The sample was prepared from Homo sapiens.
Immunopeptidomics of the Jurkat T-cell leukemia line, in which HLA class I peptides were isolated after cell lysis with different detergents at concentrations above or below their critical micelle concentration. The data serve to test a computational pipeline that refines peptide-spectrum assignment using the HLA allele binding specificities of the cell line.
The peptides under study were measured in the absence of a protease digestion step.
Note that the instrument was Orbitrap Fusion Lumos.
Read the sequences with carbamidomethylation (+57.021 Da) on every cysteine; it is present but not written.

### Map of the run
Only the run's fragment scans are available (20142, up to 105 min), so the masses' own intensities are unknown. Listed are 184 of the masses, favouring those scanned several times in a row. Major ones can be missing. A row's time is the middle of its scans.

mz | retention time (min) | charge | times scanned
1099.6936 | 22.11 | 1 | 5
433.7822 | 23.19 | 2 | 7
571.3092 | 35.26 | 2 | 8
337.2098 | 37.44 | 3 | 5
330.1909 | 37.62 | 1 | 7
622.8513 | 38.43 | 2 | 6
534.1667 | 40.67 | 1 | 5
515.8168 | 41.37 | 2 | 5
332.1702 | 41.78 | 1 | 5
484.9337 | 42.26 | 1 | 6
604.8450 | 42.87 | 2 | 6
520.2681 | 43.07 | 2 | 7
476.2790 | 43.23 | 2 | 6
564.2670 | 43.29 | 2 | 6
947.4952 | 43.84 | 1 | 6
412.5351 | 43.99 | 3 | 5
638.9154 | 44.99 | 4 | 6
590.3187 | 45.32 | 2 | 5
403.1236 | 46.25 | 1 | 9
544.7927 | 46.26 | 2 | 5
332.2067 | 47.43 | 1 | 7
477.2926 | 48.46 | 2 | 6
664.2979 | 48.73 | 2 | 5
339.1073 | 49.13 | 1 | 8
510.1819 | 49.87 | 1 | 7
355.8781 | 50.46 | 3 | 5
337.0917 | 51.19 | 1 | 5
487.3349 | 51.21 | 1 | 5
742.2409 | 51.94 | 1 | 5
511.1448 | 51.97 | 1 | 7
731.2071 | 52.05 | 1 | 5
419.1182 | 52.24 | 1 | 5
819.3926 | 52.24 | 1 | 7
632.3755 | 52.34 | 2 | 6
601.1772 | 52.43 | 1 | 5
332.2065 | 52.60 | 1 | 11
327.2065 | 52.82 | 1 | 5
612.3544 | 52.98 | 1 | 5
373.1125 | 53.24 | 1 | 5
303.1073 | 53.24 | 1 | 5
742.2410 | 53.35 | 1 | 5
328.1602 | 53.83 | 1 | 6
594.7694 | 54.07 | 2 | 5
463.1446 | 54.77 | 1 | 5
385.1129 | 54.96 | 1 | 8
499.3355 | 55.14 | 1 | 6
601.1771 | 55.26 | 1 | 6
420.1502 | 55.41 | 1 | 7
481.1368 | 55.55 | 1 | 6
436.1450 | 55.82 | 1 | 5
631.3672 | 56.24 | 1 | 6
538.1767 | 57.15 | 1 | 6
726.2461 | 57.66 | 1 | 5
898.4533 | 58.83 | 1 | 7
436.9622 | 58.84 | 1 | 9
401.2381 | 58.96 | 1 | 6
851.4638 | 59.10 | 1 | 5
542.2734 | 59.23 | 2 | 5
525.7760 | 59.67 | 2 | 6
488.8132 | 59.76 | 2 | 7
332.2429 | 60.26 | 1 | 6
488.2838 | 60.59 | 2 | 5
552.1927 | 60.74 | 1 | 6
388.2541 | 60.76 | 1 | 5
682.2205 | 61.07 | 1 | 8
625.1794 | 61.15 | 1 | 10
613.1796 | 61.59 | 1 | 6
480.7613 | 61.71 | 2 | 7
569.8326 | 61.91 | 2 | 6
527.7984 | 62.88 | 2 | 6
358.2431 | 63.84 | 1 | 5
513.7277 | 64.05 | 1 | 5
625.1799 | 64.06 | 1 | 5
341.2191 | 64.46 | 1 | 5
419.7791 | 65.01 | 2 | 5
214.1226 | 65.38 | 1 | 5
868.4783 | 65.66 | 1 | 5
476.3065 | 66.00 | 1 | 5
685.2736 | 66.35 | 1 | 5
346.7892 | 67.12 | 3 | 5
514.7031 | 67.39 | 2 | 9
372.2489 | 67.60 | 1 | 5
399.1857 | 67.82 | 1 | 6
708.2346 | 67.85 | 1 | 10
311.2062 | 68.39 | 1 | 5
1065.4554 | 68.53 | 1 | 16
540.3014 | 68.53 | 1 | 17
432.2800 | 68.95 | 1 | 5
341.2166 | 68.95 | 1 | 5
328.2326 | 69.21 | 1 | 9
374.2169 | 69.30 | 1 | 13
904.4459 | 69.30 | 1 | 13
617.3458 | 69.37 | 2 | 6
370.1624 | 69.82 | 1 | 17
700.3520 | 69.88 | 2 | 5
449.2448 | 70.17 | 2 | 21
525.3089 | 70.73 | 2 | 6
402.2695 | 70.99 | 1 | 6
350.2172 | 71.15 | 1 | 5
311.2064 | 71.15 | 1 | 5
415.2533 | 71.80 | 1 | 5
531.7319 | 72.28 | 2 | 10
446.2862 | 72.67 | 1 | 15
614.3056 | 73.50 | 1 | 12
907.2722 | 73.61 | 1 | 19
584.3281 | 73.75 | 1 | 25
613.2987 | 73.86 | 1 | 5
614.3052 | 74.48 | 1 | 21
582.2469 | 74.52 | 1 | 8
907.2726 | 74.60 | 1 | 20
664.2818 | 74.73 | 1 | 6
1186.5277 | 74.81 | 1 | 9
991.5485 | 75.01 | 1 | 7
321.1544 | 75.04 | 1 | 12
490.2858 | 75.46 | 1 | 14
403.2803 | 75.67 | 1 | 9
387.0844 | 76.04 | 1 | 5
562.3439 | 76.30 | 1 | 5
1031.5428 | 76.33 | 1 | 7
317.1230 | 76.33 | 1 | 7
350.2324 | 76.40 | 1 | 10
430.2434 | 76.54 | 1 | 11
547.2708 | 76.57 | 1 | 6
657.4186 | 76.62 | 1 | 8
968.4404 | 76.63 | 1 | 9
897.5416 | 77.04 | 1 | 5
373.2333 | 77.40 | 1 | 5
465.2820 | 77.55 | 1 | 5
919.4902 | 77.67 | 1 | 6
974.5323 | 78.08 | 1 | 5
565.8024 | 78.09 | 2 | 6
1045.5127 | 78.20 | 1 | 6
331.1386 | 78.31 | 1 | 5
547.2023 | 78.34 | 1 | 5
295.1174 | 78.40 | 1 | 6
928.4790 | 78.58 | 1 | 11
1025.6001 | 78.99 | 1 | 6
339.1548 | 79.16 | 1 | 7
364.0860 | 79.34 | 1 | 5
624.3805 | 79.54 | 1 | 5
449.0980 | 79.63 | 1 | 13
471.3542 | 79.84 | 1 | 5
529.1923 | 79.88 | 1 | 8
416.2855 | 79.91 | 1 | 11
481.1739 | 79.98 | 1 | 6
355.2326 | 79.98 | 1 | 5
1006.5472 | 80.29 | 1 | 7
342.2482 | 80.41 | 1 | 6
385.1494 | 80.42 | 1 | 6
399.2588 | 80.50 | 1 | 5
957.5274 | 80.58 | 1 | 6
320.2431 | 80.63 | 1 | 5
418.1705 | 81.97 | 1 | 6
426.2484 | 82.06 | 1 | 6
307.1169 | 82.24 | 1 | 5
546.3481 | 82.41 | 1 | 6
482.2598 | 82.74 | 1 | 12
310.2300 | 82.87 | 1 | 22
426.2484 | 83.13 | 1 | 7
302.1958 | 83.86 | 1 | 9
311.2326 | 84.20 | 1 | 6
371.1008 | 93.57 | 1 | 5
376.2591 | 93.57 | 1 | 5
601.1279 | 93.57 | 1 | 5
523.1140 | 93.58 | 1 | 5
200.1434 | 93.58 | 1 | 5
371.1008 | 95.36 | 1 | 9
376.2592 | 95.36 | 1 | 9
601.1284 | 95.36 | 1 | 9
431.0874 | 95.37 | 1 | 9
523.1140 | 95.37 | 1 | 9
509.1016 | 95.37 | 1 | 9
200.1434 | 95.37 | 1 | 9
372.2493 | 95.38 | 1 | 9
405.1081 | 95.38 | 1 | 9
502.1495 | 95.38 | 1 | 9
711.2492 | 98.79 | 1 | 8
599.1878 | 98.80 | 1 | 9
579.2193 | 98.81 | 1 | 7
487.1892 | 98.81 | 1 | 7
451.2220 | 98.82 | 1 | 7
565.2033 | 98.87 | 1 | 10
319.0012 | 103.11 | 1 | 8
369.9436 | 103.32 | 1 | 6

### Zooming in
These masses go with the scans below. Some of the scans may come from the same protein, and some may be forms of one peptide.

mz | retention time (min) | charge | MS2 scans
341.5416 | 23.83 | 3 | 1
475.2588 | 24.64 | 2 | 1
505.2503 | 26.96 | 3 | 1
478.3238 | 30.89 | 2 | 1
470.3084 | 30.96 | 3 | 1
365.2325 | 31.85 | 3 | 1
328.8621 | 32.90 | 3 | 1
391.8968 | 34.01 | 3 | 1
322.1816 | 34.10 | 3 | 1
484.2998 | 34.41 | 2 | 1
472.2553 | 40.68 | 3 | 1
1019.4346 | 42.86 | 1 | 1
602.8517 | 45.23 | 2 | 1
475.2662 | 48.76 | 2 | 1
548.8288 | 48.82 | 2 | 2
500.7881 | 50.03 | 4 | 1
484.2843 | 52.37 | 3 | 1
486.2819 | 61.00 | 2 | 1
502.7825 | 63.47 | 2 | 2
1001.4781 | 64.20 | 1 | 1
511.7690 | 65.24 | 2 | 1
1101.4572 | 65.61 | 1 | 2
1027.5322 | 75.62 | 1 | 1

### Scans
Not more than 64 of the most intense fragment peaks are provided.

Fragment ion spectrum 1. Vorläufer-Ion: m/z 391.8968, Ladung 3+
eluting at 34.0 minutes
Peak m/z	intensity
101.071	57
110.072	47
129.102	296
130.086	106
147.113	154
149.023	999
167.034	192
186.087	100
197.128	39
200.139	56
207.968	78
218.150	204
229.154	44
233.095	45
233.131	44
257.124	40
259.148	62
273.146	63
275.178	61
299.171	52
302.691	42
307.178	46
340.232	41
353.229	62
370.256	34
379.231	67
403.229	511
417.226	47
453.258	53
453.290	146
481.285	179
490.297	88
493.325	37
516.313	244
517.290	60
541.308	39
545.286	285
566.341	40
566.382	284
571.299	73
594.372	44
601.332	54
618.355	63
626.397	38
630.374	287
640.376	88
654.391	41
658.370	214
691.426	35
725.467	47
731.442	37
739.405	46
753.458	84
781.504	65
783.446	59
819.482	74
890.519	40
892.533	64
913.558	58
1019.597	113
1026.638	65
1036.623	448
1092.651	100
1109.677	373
Fragment ions: 147.113 y(1) | 218.150 y(2) | 403.229 y(4) | 516.313 y(5) | 379.231 y(7) 2+ | 913.558 y(8) | 1026.638 y(9) | 417.226 b(3) | 545.286 b(4) | 273.146 b(4) 2+ | 658.370 b(5) | 129.102 y(1)-H2O | 130.086 y(1)-NH3 | 200.139 y(2)-H2O | 197.128 b(2)-CH4SO | 353.229 b(3)-CH4SO | 481.285 b(4)-CH4SO | 594.372 b(5)-CH4SO | 892.533 b(8)-CH4SO | 233.131 a(2) | 517.290 a(4) | 630.374 a(5) | 257.124 int GQA | 299.171 int IGQ | 101.071 Q immonium
Top hit: M[Oxidation]LRQIIGQAK
Probability correct: 99%
Protein: Cytochrome c oxidase subunit NDUFA4 (NDUFA4, O00483)

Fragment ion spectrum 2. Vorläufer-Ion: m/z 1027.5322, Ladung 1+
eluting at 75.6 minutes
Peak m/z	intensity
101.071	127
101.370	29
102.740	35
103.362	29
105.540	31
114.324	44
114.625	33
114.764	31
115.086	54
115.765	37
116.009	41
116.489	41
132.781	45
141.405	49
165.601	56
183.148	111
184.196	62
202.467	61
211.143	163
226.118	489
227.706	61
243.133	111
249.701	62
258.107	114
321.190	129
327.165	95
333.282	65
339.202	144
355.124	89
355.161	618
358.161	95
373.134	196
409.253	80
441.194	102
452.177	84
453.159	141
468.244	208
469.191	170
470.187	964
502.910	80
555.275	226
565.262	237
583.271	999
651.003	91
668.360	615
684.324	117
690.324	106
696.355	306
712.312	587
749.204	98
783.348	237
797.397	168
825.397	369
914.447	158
Fragment ions: 914.447 y(8) | 211.143 b(2) | 339.202 b(3) | 468.244 b(4) | 583.271 b(5) | 696.355 b(6) | 825.397 b(7) | 565.262 b(5)-H2O | 183.148 a(2) | 555.275 a(5) | 668.360 a(6) | 797.397 a(7) | 355.124 int QED-H2O | 355.161 int PQE | 358.161 int EDL | 373.134 int QED | 470.187 int PQED | 712.312 int PQEDLE | 101.071 Q immonium
Top hit: LPQEDLEAL
Probability correct: 99%
Protein: Serine/threonine-protein phosphatase 2A 65 kDa regulatory subunit A alpha isoform (PPP2R1A, P30153)

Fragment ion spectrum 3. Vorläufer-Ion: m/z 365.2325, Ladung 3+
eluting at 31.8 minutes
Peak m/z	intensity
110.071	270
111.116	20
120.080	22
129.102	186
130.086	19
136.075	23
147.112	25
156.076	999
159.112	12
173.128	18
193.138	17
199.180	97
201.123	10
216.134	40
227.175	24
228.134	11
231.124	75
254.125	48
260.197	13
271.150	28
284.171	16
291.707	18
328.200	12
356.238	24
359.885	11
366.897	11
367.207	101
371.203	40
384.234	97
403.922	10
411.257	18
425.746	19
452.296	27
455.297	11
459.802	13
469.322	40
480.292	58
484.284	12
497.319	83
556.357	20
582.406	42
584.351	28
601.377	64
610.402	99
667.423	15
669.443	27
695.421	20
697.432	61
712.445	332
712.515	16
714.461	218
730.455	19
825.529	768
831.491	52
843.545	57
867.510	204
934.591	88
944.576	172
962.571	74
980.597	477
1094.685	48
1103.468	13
Fragment ions: 156.076 y(1) | 284.171 y(2) | 371.203 y(3) | 484.284 y(4) | 867.510 y(7) | 980.597 y(8) | 227.175 b(2) | 497.319 b(4) | 610.402 b(5) | 425.746 y(7)-NH3 2+ | 480.292 b(4)-NH3 | 199.180 a(2) | 469.322 a(4) | 582.406 a(5) | 173.128 int IS-CO | 201.123 int IS | 216.134 int SK | 228.134 int LN | 271.150 int NR | 384.234 int LNR | 110.071 H immonium
Top hit: ILNRIISKH
Probability correct: 99%
Protein: Calpain-1 catalytic subunit (CAPN1, P07384)

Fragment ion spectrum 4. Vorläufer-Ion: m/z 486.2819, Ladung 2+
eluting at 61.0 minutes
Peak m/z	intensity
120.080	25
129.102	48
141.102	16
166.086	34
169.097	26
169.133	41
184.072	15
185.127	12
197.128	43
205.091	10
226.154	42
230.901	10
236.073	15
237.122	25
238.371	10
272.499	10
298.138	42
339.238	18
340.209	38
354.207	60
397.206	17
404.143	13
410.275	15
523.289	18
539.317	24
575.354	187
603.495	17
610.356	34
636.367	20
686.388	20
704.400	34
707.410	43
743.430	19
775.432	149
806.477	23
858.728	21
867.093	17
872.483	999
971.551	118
Fragment ions: 166.086 y(1) | 237.122 y(2) | 575.354 y(5) | 704.400 y(6) | 775.432 y(7) | 872.483 y(8) | 197.128 b(2) | 397.206 b(4) | 806.477 b(8) | 686.388 y(6)-H2O | 169.133 a(2) | 971.551 precursor | 141.102 int PA-CO | 169.097 int PA | 185.127 int LA | 226.154 int PK | 298.138 int PAE | 339.238 int PKL | 410.275 int PKLA | 523.289 int PAEPK | 636.367 int PAEPKL | 120.080 F immonium
Top hit: VPAEPKLAF
Probability correct: 99%
Protein: Large ribosomal subunit protein uL30 (RPL7, P18124)

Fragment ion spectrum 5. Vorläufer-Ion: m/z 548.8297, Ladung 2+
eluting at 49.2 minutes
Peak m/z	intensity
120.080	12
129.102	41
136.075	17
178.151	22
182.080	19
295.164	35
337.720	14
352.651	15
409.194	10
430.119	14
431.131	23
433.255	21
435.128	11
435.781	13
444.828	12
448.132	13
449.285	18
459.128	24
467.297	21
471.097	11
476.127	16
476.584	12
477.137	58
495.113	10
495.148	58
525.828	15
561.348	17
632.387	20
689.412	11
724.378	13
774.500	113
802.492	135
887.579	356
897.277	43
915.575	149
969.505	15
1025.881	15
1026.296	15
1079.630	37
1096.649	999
Fragment ions: 182.080 y(1) | 295.164 y(2) | 433.255 b(3) | 561.348 b(4) | 632.387 b(5) | 689.412 b(6) | 802.492 b(7) | 915.575 b(8) | 449.285 b(8)-H2O 2+ | 774.500 a(7) | 887.579 a(8) | 1096.649 precursor | 136.075 Y immonium
Top hit: RLYKAGLLY
Probability correct: 99%
Protein: Valine--tRNA ligase, mitochondrial (VARS2, Q5ST30)

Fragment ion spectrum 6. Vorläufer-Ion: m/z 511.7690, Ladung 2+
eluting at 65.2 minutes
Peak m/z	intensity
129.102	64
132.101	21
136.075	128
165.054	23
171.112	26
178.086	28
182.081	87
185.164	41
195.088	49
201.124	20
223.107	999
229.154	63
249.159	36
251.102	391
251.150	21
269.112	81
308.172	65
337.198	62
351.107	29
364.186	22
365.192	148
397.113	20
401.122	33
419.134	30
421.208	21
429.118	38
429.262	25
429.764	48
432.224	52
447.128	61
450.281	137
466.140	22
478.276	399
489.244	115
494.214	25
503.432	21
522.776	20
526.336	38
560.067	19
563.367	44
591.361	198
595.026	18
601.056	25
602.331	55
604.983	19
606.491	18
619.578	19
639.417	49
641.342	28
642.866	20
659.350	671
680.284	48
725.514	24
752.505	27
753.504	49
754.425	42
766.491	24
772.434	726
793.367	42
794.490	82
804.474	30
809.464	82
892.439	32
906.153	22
Fragment ions: 182.081 y(1) | 432.224 y(3) | 489.244 y(4) | 602.331 y(5) | 659.350 y(6) | 772.434 y(7) | 251.102 b(2) | 364.186 b(3) | 421.208 b(4) | 223.107 a(2) | 171.112 int IG | 195.088 int GH | 251.150 int HI | 308.172 int LGH | 365.192 int GLGH | 136.075 Y immonium
Top hit: SYIGLGHIY
Probability correct: 99%
Protein: H(+)/Cl(-) exchange transporter 6 (CLCN6, P51797)

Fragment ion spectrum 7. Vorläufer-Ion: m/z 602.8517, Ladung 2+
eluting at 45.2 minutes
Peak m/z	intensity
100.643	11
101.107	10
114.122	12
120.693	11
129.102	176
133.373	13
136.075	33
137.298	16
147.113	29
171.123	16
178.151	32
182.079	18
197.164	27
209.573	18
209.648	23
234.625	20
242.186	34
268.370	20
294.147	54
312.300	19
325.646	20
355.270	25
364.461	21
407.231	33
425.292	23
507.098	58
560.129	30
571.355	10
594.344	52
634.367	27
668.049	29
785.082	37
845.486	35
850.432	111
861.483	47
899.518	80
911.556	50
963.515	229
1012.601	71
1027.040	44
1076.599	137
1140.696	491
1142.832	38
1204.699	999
Fragment ions: 147.113 y(1) | 294.147 y(2) | 407.231 y(3) | 850.432 y(7) | 963.515 y(8) | 1076.599 y(9) | 242.186 b(2) | 355.270 b(3) | 911.556 b(8) | 129.102 y(1)-H2O | 899.518 y(8)-CH4SO | 1012.601 y(9)-CH4SO | 101.107 a(1) | 594.344 precursor-NH3 2+ | 1204.699 precursor
Top hit: KLLTDVQLM[Oxidation]K
Probability correct: 99%
Protein: Heat shock factor protein 1 (HSF1, Q00613)

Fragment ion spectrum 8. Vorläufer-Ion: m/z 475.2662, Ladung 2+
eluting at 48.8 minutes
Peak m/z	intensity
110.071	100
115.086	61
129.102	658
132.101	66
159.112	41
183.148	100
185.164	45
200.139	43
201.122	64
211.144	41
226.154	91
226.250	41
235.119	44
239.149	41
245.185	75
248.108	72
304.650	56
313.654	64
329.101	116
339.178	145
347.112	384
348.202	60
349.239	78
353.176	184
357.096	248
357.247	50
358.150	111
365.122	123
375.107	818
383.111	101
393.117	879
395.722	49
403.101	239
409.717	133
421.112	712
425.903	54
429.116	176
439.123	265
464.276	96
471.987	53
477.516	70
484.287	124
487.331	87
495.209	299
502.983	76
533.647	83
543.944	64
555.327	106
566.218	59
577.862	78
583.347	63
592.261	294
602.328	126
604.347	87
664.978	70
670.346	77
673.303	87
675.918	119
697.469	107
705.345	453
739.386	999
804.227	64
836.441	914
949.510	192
Fragment ions: 132.101 y(1) | 245.185 y(2) | 602.328 y(5) | 739.386 y(6) | 836.441 y(7) | 211.144 b(2) | 348.202 b(3) | 705.345 b(6) | 353.176 b(6) 2+ | 409.717 b(7) 2+ | 183.148 a(2) | 358.150 int HYG | 495.209 int HYGH | 592.261 int PHYGH | 110.071 H immonium
Top hit: LPHYGHIL
Probability correct: 98%
Protein: Isoleucine--tRNA ligase, cytoplasmic (IARS1, P41252)

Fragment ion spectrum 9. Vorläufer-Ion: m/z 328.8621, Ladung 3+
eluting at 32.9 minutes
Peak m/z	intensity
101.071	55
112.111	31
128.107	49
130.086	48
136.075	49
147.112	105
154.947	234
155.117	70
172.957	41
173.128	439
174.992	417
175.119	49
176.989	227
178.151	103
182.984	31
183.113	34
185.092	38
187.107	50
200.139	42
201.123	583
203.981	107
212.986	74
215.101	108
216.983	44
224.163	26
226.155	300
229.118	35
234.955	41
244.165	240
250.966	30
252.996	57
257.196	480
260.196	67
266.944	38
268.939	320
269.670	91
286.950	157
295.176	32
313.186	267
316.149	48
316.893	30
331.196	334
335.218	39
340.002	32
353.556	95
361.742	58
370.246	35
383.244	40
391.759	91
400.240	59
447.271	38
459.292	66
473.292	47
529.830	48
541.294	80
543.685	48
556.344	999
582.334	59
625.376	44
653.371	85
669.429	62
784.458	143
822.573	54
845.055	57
Fragment ions: 147.112 y(1) | 244.165 y(2) | 331.196 y(3) | 459.292 y(4) | 556.344 y(5) | 669.429 y(6) | 335.218 y(6) 2+ | 784.458 y(7) | 201.123 b(2) | 316.149 b(3) | 130.086 y(1)-NH3 | 226.155 y(2)-H2O | 313.186 y(3)-H2O | 269.670 y(5)-H2O 2+ | 183.113 b(2)-H2O | 173.128 a(2) | 185.092 int SP | 187.107 int VD-CO | 215.101 int VD | 229.118 int DL
Top hit: TVDLPKSPK
Probability correct: 99%
Protein: Protein THEMIS (THEMIS, Q8N1K5)

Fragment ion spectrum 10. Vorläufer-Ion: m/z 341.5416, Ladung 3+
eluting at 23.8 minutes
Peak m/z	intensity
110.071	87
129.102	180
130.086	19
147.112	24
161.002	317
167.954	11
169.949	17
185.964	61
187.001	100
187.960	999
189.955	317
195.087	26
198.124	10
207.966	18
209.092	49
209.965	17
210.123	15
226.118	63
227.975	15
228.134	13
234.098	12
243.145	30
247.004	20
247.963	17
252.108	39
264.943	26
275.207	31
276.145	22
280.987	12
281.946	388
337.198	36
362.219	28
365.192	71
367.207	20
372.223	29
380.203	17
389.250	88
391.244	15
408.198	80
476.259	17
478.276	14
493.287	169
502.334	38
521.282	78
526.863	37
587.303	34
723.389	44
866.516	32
Fragment ions: 147.112 y(1) | 275.207 y(2) | 389.250 y(3) | 502.334 y(4) | 866.516 y(8) | 408.198 b(5) | 521.282 b(6) | 130.086 y(1)-NH3 | 372.223 y(3)-NH3 | 276.145 b(3)-H2O | 129.102 a(2) | 380.203 a(5) | 493.287 a(6) | 110.071 H immonium
Top hit: GVHGGLINKK
Probability correct: 99%
Protein: Profilin-1 (PFN1, P07737)

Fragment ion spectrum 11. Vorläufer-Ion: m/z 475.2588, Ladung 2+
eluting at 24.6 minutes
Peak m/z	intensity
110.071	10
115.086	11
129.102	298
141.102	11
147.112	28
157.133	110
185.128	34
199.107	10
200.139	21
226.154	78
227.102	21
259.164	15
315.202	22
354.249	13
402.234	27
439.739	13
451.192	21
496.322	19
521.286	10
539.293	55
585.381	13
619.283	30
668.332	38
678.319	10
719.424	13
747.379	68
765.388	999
Fragment ions: 147.112 y(1) | 315.202 y(3) | 402.234 y(4) | 539.293 y(5) | 668.332 y(6) | 765.388 y(7) | 439.739 y(8) 2+ | 185.128 b(2) | 129.102 y(1)-H2O | 200.139 y(2)-H2O | 521.286 y(5)-H2O | 747.379 y(7)-H2O | 157.133 a(2) | 199.107 int PE-CO | 227.102 int PE | 451.192 int PEHS | 619.283 int PEHSPA | 110.071 H immonium
Top hit: ALPEHSPAK
Probability correct: 99%
Protein: MAPK-interacting and spindle-stabilizing protein-like (MAPK1IP1L, Q8NDC0)

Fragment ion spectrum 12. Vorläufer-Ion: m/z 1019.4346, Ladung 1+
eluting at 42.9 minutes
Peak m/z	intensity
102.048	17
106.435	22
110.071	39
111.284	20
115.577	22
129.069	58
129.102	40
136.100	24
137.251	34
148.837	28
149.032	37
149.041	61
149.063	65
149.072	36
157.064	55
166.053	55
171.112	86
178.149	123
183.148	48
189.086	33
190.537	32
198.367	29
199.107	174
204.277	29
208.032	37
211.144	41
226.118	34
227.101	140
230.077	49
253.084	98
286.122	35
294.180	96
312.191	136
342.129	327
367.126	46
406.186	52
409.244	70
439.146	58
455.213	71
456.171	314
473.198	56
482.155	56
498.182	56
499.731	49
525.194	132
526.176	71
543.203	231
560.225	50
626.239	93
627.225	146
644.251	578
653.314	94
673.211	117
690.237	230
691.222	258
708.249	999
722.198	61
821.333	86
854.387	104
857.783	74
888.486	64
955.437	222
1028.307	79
Fragment ions: 166.053 y(1) | 253.084 y(2) | 367.126 y(3) | 482.155 y(4) | 708.249 y(6) | 821.333 y(7) | 199.107 b(2) | 312.191 b(3) | 409.244 b(4) | 653.314 b(6) | 854.387 b(8) | 189.086 y(2)-CH4SO | 644.251 y(6)-CH4SO | 690.237 y(6)-H2O | 691.222 y(6)-NH3 | 171.112 a(2) | 955.437 precursor-CH4SO | 342.129 int PED | 455.213 int LPED | 456.171 int PEDN | 543.203 int PEDNS
Top hit: TPLPEDNSM[Oxidation]
Probability correct: 99%
Protein: DNA-dependent protein kinase catalytic subunit (PRKDC, P78527)

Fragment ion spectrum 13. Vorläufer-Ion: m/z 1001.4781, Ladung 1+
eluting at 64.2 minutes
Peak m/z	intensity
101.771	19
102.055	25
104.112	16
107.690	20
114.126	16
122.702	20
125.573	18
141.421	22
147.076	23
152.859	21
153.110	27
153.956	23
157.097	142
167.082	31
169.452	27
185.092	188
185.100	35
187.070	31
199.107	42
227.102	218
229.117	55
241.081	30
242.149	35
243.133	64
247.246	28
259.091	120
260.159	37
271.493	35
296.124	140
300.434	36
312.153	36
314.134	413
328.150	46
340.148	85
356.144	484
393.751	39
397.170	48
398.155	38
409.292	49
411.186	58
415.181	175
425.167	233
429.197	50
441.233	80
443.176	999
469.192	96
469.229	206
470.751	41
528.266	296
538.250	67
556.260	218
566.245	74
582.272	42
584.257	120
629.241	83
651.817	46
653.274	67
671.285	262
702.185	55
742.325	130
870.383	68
Fragment ions: 260.159 y(2) | 185.092 b(2) | 314.134 b(3) | 443.176 b(4) | 556.260 b(5) | 671.285 b(6) | 742.325 b(7) | 870.383 b(8) | 242.149 y(2)-H2O | 429.197 y(4)-NH3 | 425.167 b(4)-H2O | 538.250 b(5)-H2O | 653.274 b(6)-H2O | 157.097 a(2) | 415.181 a(4) | 528.266 a(5) | 187.070 int DA | 199.107 int PE-CO | 227.102 int PE | 229.117 int ID | 241.081 int EE-H2O | 243.133 int EI | 259.091 int EE | 356.144 int PEE | 469.229 int PEEI | 584.257 int PEEID | 102.055 E immonium
Top hit: SPEEIDAQL
Probability correct: 99%
Protein: 28 kDa heat- and acid-stable phosphoprotein (PDAP1, Q13442)

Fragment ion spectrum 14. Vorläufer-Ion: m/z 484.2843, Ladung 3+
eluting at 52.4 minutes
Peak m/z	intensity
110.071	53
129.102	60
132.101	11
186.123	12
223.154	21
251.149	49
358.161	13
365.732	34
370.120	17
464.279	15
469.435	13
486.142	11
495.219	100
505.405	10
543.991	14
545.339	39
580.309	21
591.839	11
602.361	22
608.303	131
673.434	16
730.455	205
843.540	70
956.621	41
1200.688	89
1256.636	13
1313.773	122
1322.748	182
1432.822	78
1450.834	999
Fragment ions: 545.339 y(4) | 673.434 y(5) | 730.455 y(6) | 365.732 y(6) 2+ | 843.540 y(7) | 956.621 y(8) | 1200.688 y(10) | 1313.773 y(11) | 251.149 b(2) | 495.219 b(4) | 608.303 b(5) | 129.102 y(1)-H2O | 591.839 y(10)-H2O 2+ | 223.154 a(2) | 580.309 a(5) | 1450.834 precursor | 358.161 int LED | 110.071 H immonium
Top hit: HLEDILGKLREK
Probability correct: 99%
Protein: SUN domain-containing protein 1 (SUN1, O94901)

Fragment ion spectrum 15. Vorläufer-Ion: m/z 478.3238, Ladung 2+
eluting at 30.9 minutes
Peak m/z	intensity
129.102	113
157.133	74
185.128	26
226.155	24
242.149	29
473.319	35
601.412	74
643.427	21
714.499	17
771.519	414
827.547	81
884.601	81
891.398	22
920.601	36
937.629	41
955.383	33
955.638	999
Fragment ions: 473.319 y(4) | 601.412 y(5) | 714.499 y(6) | 771.519 y(7) | 884.601 y(8) | 185.128 b(2) | 242.149 b(3) | 129.102 y(1)-H2O | 157.133 a(2) | 955.638 precursor
Top hit: AIGLKLRGK
Probability correct: 99%
Protein: Endothelial differentiation-related factor 1 (EDF1, O60869)

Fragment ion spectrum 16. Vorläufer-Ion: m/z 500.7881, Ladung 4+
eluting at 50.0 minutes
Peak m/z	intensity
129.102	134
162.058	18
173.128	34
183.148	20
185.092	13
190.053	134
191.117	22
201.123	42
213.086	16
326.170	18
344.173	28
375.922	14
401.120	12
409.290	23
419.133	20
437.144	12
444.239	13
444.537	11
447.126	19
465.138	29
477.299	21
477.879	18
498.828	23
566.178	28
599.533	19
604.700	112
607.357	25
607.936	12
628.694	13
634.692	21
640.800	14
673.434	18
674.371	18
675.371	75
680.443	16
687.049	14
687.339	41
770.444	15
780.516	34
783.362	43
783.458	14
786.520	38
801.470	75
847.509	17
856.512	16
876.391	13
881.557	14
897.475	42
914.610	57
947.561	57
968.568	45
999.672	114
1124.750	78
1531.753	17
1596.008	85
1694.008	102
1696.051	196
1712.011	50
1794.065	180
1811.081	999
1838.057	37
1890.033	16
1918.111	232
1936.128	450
Fragment ions: 673.434 y(6) | 786.520 y(7) | 914.610 y(8) | 1124.750 y(10) | 1696.051 y(15) | 1811.081 y(16) | 190.053 b(1) | 876.391 b(7) | 1794.065 y(16)-NH3 | 162.058 a(1) | 173.128 int VT-CO | 201.123 int VT
Top hit: [Acetyl]-M[Oxidation]DTSRVQPIKLARVTKV
Probability correct: 90%
Protein: Small ribosomal subunit protein eS28 (RPS28, P62857)

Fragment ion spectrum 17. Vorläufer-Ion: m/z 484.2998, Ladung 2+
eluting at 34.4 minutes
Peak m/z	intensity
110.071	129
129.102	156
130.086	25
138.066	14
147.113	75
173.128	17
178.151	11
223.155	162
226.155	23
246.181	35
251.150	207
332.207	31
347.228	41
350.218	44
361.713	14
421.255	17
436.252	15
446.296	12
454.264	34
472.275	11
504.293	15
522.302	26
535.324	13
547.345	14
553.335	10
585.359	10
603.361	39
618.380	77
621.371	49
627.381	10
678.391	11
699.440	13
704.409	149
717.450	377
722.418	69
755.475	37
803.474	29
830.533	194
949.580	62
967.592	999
Fragment ions: 147.113 y(1) | 246.181 y(2) | 347.228 y(3) | 446.296 y(4) | 547.345 y(5) | 618.380 y(6) | 717.450 y(7) | 830.533 y(8) | 251.150 b(2) | 350.218 b(3) | 421.255 b(4) | 522.302 b(5) | 621.371 b(6) | 722.418 b(7) | 361.713 b(7) 2+ | 129.102 y(1)-H2O | 130.086 y(1)-NH3 | 699.440 y(7)-H2O | 332.207 b(3)-H2O | 504.293 b(5)-H2O | 603.361 b(6)-H2O | 704.409 b(7)-H2O | 803.474 b(8)-H2O | 223.155 a(2) | 967.592 precursor | 110.071 H immonium
Top hit: HLVATVTVK
Probability correct: 99%
Protein: Nuclear pore membrane glycoprotein 210 (NUP210, Q8TEM1)

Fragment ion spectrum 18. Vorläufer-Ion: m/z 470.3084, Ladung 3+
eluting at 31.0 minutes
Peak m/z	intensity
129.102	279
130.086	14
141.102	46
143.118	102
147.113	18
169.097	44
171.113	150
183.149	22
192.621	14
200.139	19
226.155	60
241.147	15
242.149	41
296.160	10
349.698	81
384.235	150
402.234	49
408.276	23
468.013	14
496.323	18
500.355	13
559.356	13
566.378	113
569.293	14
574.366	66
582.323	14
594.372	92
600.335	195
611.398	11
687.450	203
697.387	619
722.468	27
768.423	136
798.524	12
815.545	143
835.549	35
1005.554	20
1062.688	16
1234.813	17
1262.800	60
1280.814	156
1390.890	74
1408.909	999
Fragment ions: 147.113 y(1) | 574.366 y(5) | 687.450 y(6) | 815.545 y(7) | 408.276 y(7) 2+ | 384.235 b(3) | 192.621 b(3) 2+ | 241.147 b(4) 2+ | 594.372 b(5) | 722.468 b(6) | 835.549 b(7) | 1062.688 b(9) | 1262.800 b(11) | 129.102 y(1)-H2O | 130.086 y(1)-NH3 | 798.524 y(7)-NH3 | 566.378 a(5) | 1234.813 a(11) | 1408.909 precursor
Top hit: RVQPIKLARVTK
Probability correct: 99%
Protein: Small ribosomal subunit protein eS28 (RPS28, P62857)
Apparently also in the isolation window: AVAPPTPASK, charge 2, m/z 469.77; its peaks: 171.113 b(2) | 242.149 b(3) | 402.234 y(4) | 600.335 y(6) | 697.387 y(7) | 768.423 y(8)

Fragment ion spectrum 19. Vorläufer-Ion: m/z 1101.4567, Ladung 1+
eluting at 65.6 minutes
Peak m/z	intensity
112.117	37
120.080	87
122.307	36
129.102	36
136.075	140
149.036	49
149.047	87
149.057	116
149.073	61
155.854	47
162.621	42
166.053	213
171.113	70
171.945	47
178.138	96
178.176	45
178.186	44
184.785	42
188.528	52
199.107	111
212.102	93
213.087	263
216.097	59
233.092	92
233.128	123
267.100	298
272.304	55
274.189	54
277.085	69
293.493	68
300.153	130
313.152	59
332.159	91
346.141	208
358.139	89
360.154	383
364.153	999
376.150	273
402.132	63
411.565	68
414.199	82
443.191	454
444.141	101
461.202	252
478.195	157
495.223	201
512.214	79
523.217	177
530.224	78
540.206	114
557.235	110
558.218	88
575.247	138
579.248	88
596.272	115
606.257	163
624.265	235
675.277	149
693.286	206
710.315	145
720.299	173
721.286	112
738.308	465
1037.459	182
Fragment ions: 166.053 y(1) | 267.100 y(2) | 364.153 y(3) | 478.195 y(4) | 579.248 y(5) | 376.150 b(3) | 523.217 b(4) | 624.265 b(5) | 738.308 b(6) | 300.153 y(3)-CH4SO | 346.141 y(3)-H2O | 414.199 y(4)-CH4SO | 606.257 b(5)-H2O | 720.299 b(6)-H2O | 721.286 b(6)-NH3 | 233.128 a(2) | 495.223 a(4) | 596.272 a(5) | 710.315 a(6) | 1037.459 precursor-CH4SO | 171.113 int PT-CO | 199.107 int PT | 212.102 int NP | 213.087 int PD | 216.097 int TN | 313.152 int TNP | 360.154 int PDF | 461.202 int PDFT | 575.247 int PDFTN | 120.080 F immonium | 136.075 Y immonium
Top hit: YPDFTNPTM[Oxidation]
Probability correct: 99%
Protein: Neutral alpha-glucosidase AB (GANAB, Q14697)

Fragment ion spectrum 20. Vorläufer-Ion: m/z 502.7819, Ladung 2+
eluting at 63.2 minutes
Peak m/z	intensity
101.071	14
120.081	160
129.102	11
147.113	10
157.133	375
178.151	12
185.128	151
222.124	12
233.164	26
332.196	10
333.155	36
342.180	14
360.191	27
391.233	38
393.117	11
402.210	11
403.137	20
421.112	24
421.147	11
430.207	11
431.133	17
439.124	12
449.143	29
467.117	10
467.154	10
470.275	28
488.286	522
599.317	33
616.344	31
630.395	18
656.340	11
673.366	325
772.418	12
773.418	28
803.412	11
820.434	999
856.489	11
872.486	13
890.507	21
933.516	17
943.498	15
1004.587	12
Fragment ions: 147.113 y(1) | 391.233 y(3) | 488.286 y(4) | 616.344 y(5) | 673.366 y(6) | 820.434 y(7) | 933.516 y(8) | 185.128 b(2) | 332.196 b(3) | 129.102 y(1)-H2O | 470.275 y(4)-H2O | 599.317 y(5)-NH3 | 656.340 y(6)-NH3 | 803.412 y(7)-NH3 | 402.210 y(7)-NH3 2+ | 157.133 a(2) | 333.155 int FGQ | 342.180 int PPF | 430.207 int FGQP | 101.071 Q immonium | 120.081 F immonium
Top hit: ALFGQPPFK
Probability correct: 99%
Protein: Isoleucine--tRNA ligase, cytoplasmic (IARS1, P41252)

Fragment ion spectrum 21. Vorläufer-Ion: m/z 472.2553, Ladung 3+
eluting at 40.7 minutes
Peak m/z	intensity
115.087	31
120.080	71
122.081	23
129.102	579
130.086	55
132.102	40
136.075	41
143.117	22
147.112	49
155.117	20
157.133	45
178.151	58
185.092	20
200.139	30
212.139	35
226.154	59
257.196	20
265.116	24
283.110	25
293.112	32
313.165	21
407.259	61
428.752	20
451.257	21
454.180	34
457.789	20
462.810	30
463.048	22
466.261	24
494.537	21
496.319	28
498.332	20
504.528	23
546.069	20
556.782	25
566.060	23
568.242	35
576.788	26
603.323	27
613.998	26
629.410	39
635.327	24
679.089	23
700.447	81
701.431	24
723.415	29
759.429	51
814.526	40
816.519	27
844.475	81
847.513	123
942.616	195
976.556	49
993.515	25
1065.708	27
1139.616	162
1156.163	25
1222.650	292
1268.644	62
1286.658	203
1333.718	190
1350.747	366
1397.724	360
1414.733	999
Fragment ions: 147.112 y(1) | 629.410 y(6) | 700.447 y(7) | 847.513 y(8) | 976.556 y(9) | 1139.616 y(10) | 1286.658 y(11) | 568.242 b(4) | 556.782 b(9) 2+ | 1268.644 b(11) | 129.102 y(1)-H2O | 130.086 y(1)-NH3 | 1222.650 y(11)-CH4SO | 635.327 y(11)-NH3 2+ | 212.139 b(2)-CH4SO | 120.080 F immonium | 136.075 Y immonium
Top hit: KM[Oxidation]YEFAGRLVGK
Probability correct: 99%
Protein: Apoptosis-resistant E3 ubiquitin protein ligase 1 (AREL1, O15033)

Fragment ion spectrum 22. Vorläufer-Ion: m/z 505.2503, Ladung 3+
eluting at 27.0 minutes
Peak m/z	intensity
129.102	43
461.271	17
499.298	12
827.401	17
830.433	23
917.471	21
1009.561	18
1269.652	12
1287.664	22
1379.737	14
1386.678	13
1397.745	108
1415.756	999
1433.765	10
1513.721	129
Fragment ions: nothing assigned
Top hit: no confident match

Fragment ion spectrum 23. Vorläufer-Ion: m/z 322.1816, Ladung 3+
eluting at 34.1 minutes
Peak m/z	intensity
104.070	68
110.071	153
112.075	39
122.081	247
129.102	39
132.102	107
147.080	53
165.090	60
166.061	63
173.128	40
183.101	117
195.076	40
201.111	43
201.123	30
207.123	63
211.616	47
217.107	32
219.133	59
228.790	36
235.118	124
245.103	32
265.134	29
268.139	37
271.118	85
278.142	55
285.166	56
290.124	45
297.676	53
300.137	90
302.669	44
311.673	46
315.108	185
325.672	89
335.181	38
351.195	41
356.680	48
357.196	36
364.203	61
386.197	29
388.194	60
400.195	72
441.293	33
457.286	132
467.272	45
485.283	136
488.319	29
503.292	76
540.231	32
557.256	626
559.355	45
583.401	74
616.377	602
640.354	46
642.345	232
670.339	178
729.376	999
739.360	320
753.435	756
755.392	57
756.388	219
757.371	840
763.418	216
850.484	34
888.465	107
Fragment ions: 132.102 y(1) | 219.133 y(2) | 488.319 y(4) | 559.355 y(5) | 616.377 y(6) | 753.435 y(7) | 850.484 y(8) | 201.123 y(2)-H2O | 195.076 b(2)-NH3 | 729.376 b(7)-NH3 | 285.166 int GAR | 110.071 H immonium
Top hit: NPHGARLSL
Probability correct: 99%
Protein: Tetratricopeptide repeat protein 4 (TTC4, O95801)

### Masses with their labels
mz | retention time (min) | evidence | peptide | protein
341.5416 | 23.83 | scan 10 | GVHGGLINKK | PFN1
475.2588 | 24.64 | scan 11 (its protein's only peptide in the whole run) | ALPEHSPAK | MAPK1IP1L (rests on one peptide)
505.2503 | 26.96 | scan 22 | unknown | -
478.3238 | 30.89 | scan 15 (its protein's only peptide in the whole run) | AIGLKLRGK | EDF1 (rests on one peptide)
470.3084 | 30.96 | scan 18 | RVQPIKLARVTK | RPS28
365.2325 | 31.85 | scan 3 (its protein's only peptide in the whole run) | ILNRIISKH | CAPN1 (rests on one peptide)
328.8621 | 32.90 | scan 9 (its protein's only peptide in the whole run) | TVDLPKSPK | THEMIS (rests on one peptide)
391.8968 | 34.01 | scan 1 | M[Oxidation]LRQIIGQAK | NDUFA4
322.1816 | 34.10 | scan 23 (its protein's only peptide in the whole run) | NPHGARLSL | TTC4 (rests on one peptide)
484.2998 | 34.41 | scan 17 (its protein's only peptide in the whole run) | HLVATVTVK | NUP210 (rests on one peptide)
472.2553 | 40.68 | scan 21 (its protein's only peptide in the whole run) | KM[Oxidation]YEFAGRLVGK | AREL1 (rests on one peptide)
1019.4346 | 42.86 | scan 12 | TPLPEDNSM[Oxidation] | PRKDC
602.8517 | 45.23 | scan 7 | KLLTDVQLM[Oxidation]K | HSF1
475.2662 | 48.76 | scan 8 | LPHYGHIL | IARS1
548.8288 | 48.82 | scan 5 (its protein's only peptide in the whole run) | RLYKAGLLY | VARS2 (rests on one peptide)
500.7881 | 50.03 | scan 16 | [Acetyl]-M[Oxidation]DTSRVQPIKLARVTKV | RPS28
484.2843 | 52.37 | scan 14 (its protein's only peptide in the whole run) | HLEDILGKLREK | SUN1 (rests on one peptide)
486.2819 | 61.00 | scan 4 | VPAEPKLAF | RPL7
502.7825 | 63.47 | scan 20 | ALFGQPPFK | IARS1
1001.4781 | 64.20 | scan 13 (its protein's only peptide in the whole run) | SPEEIDAQL | PDAP1 (rests on one peptide)
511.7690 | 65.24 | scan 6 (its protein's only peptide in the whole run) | SYIGLGHIY | CLCN6 (rests on one peptide)
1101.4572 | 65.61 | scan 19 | YPDFTNPTM[Oxidation] | GANAB
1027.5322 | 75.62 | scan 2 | LPQEDLEAL | PPP2R1A

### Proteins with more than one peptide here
- Scans 8 and 20: 2 peptides of Isoleucine--tRNA ligase, cytoplasmic (IARS1, P41252). These scans cover residues 53-60 and 577-585 of its 1262 residues.
- Scans 16 and 18: 2 peptides of Small ribosomal subunit protein eS28 (RPS28, P62857). These scans cover residues 1-17 of its 69 residues.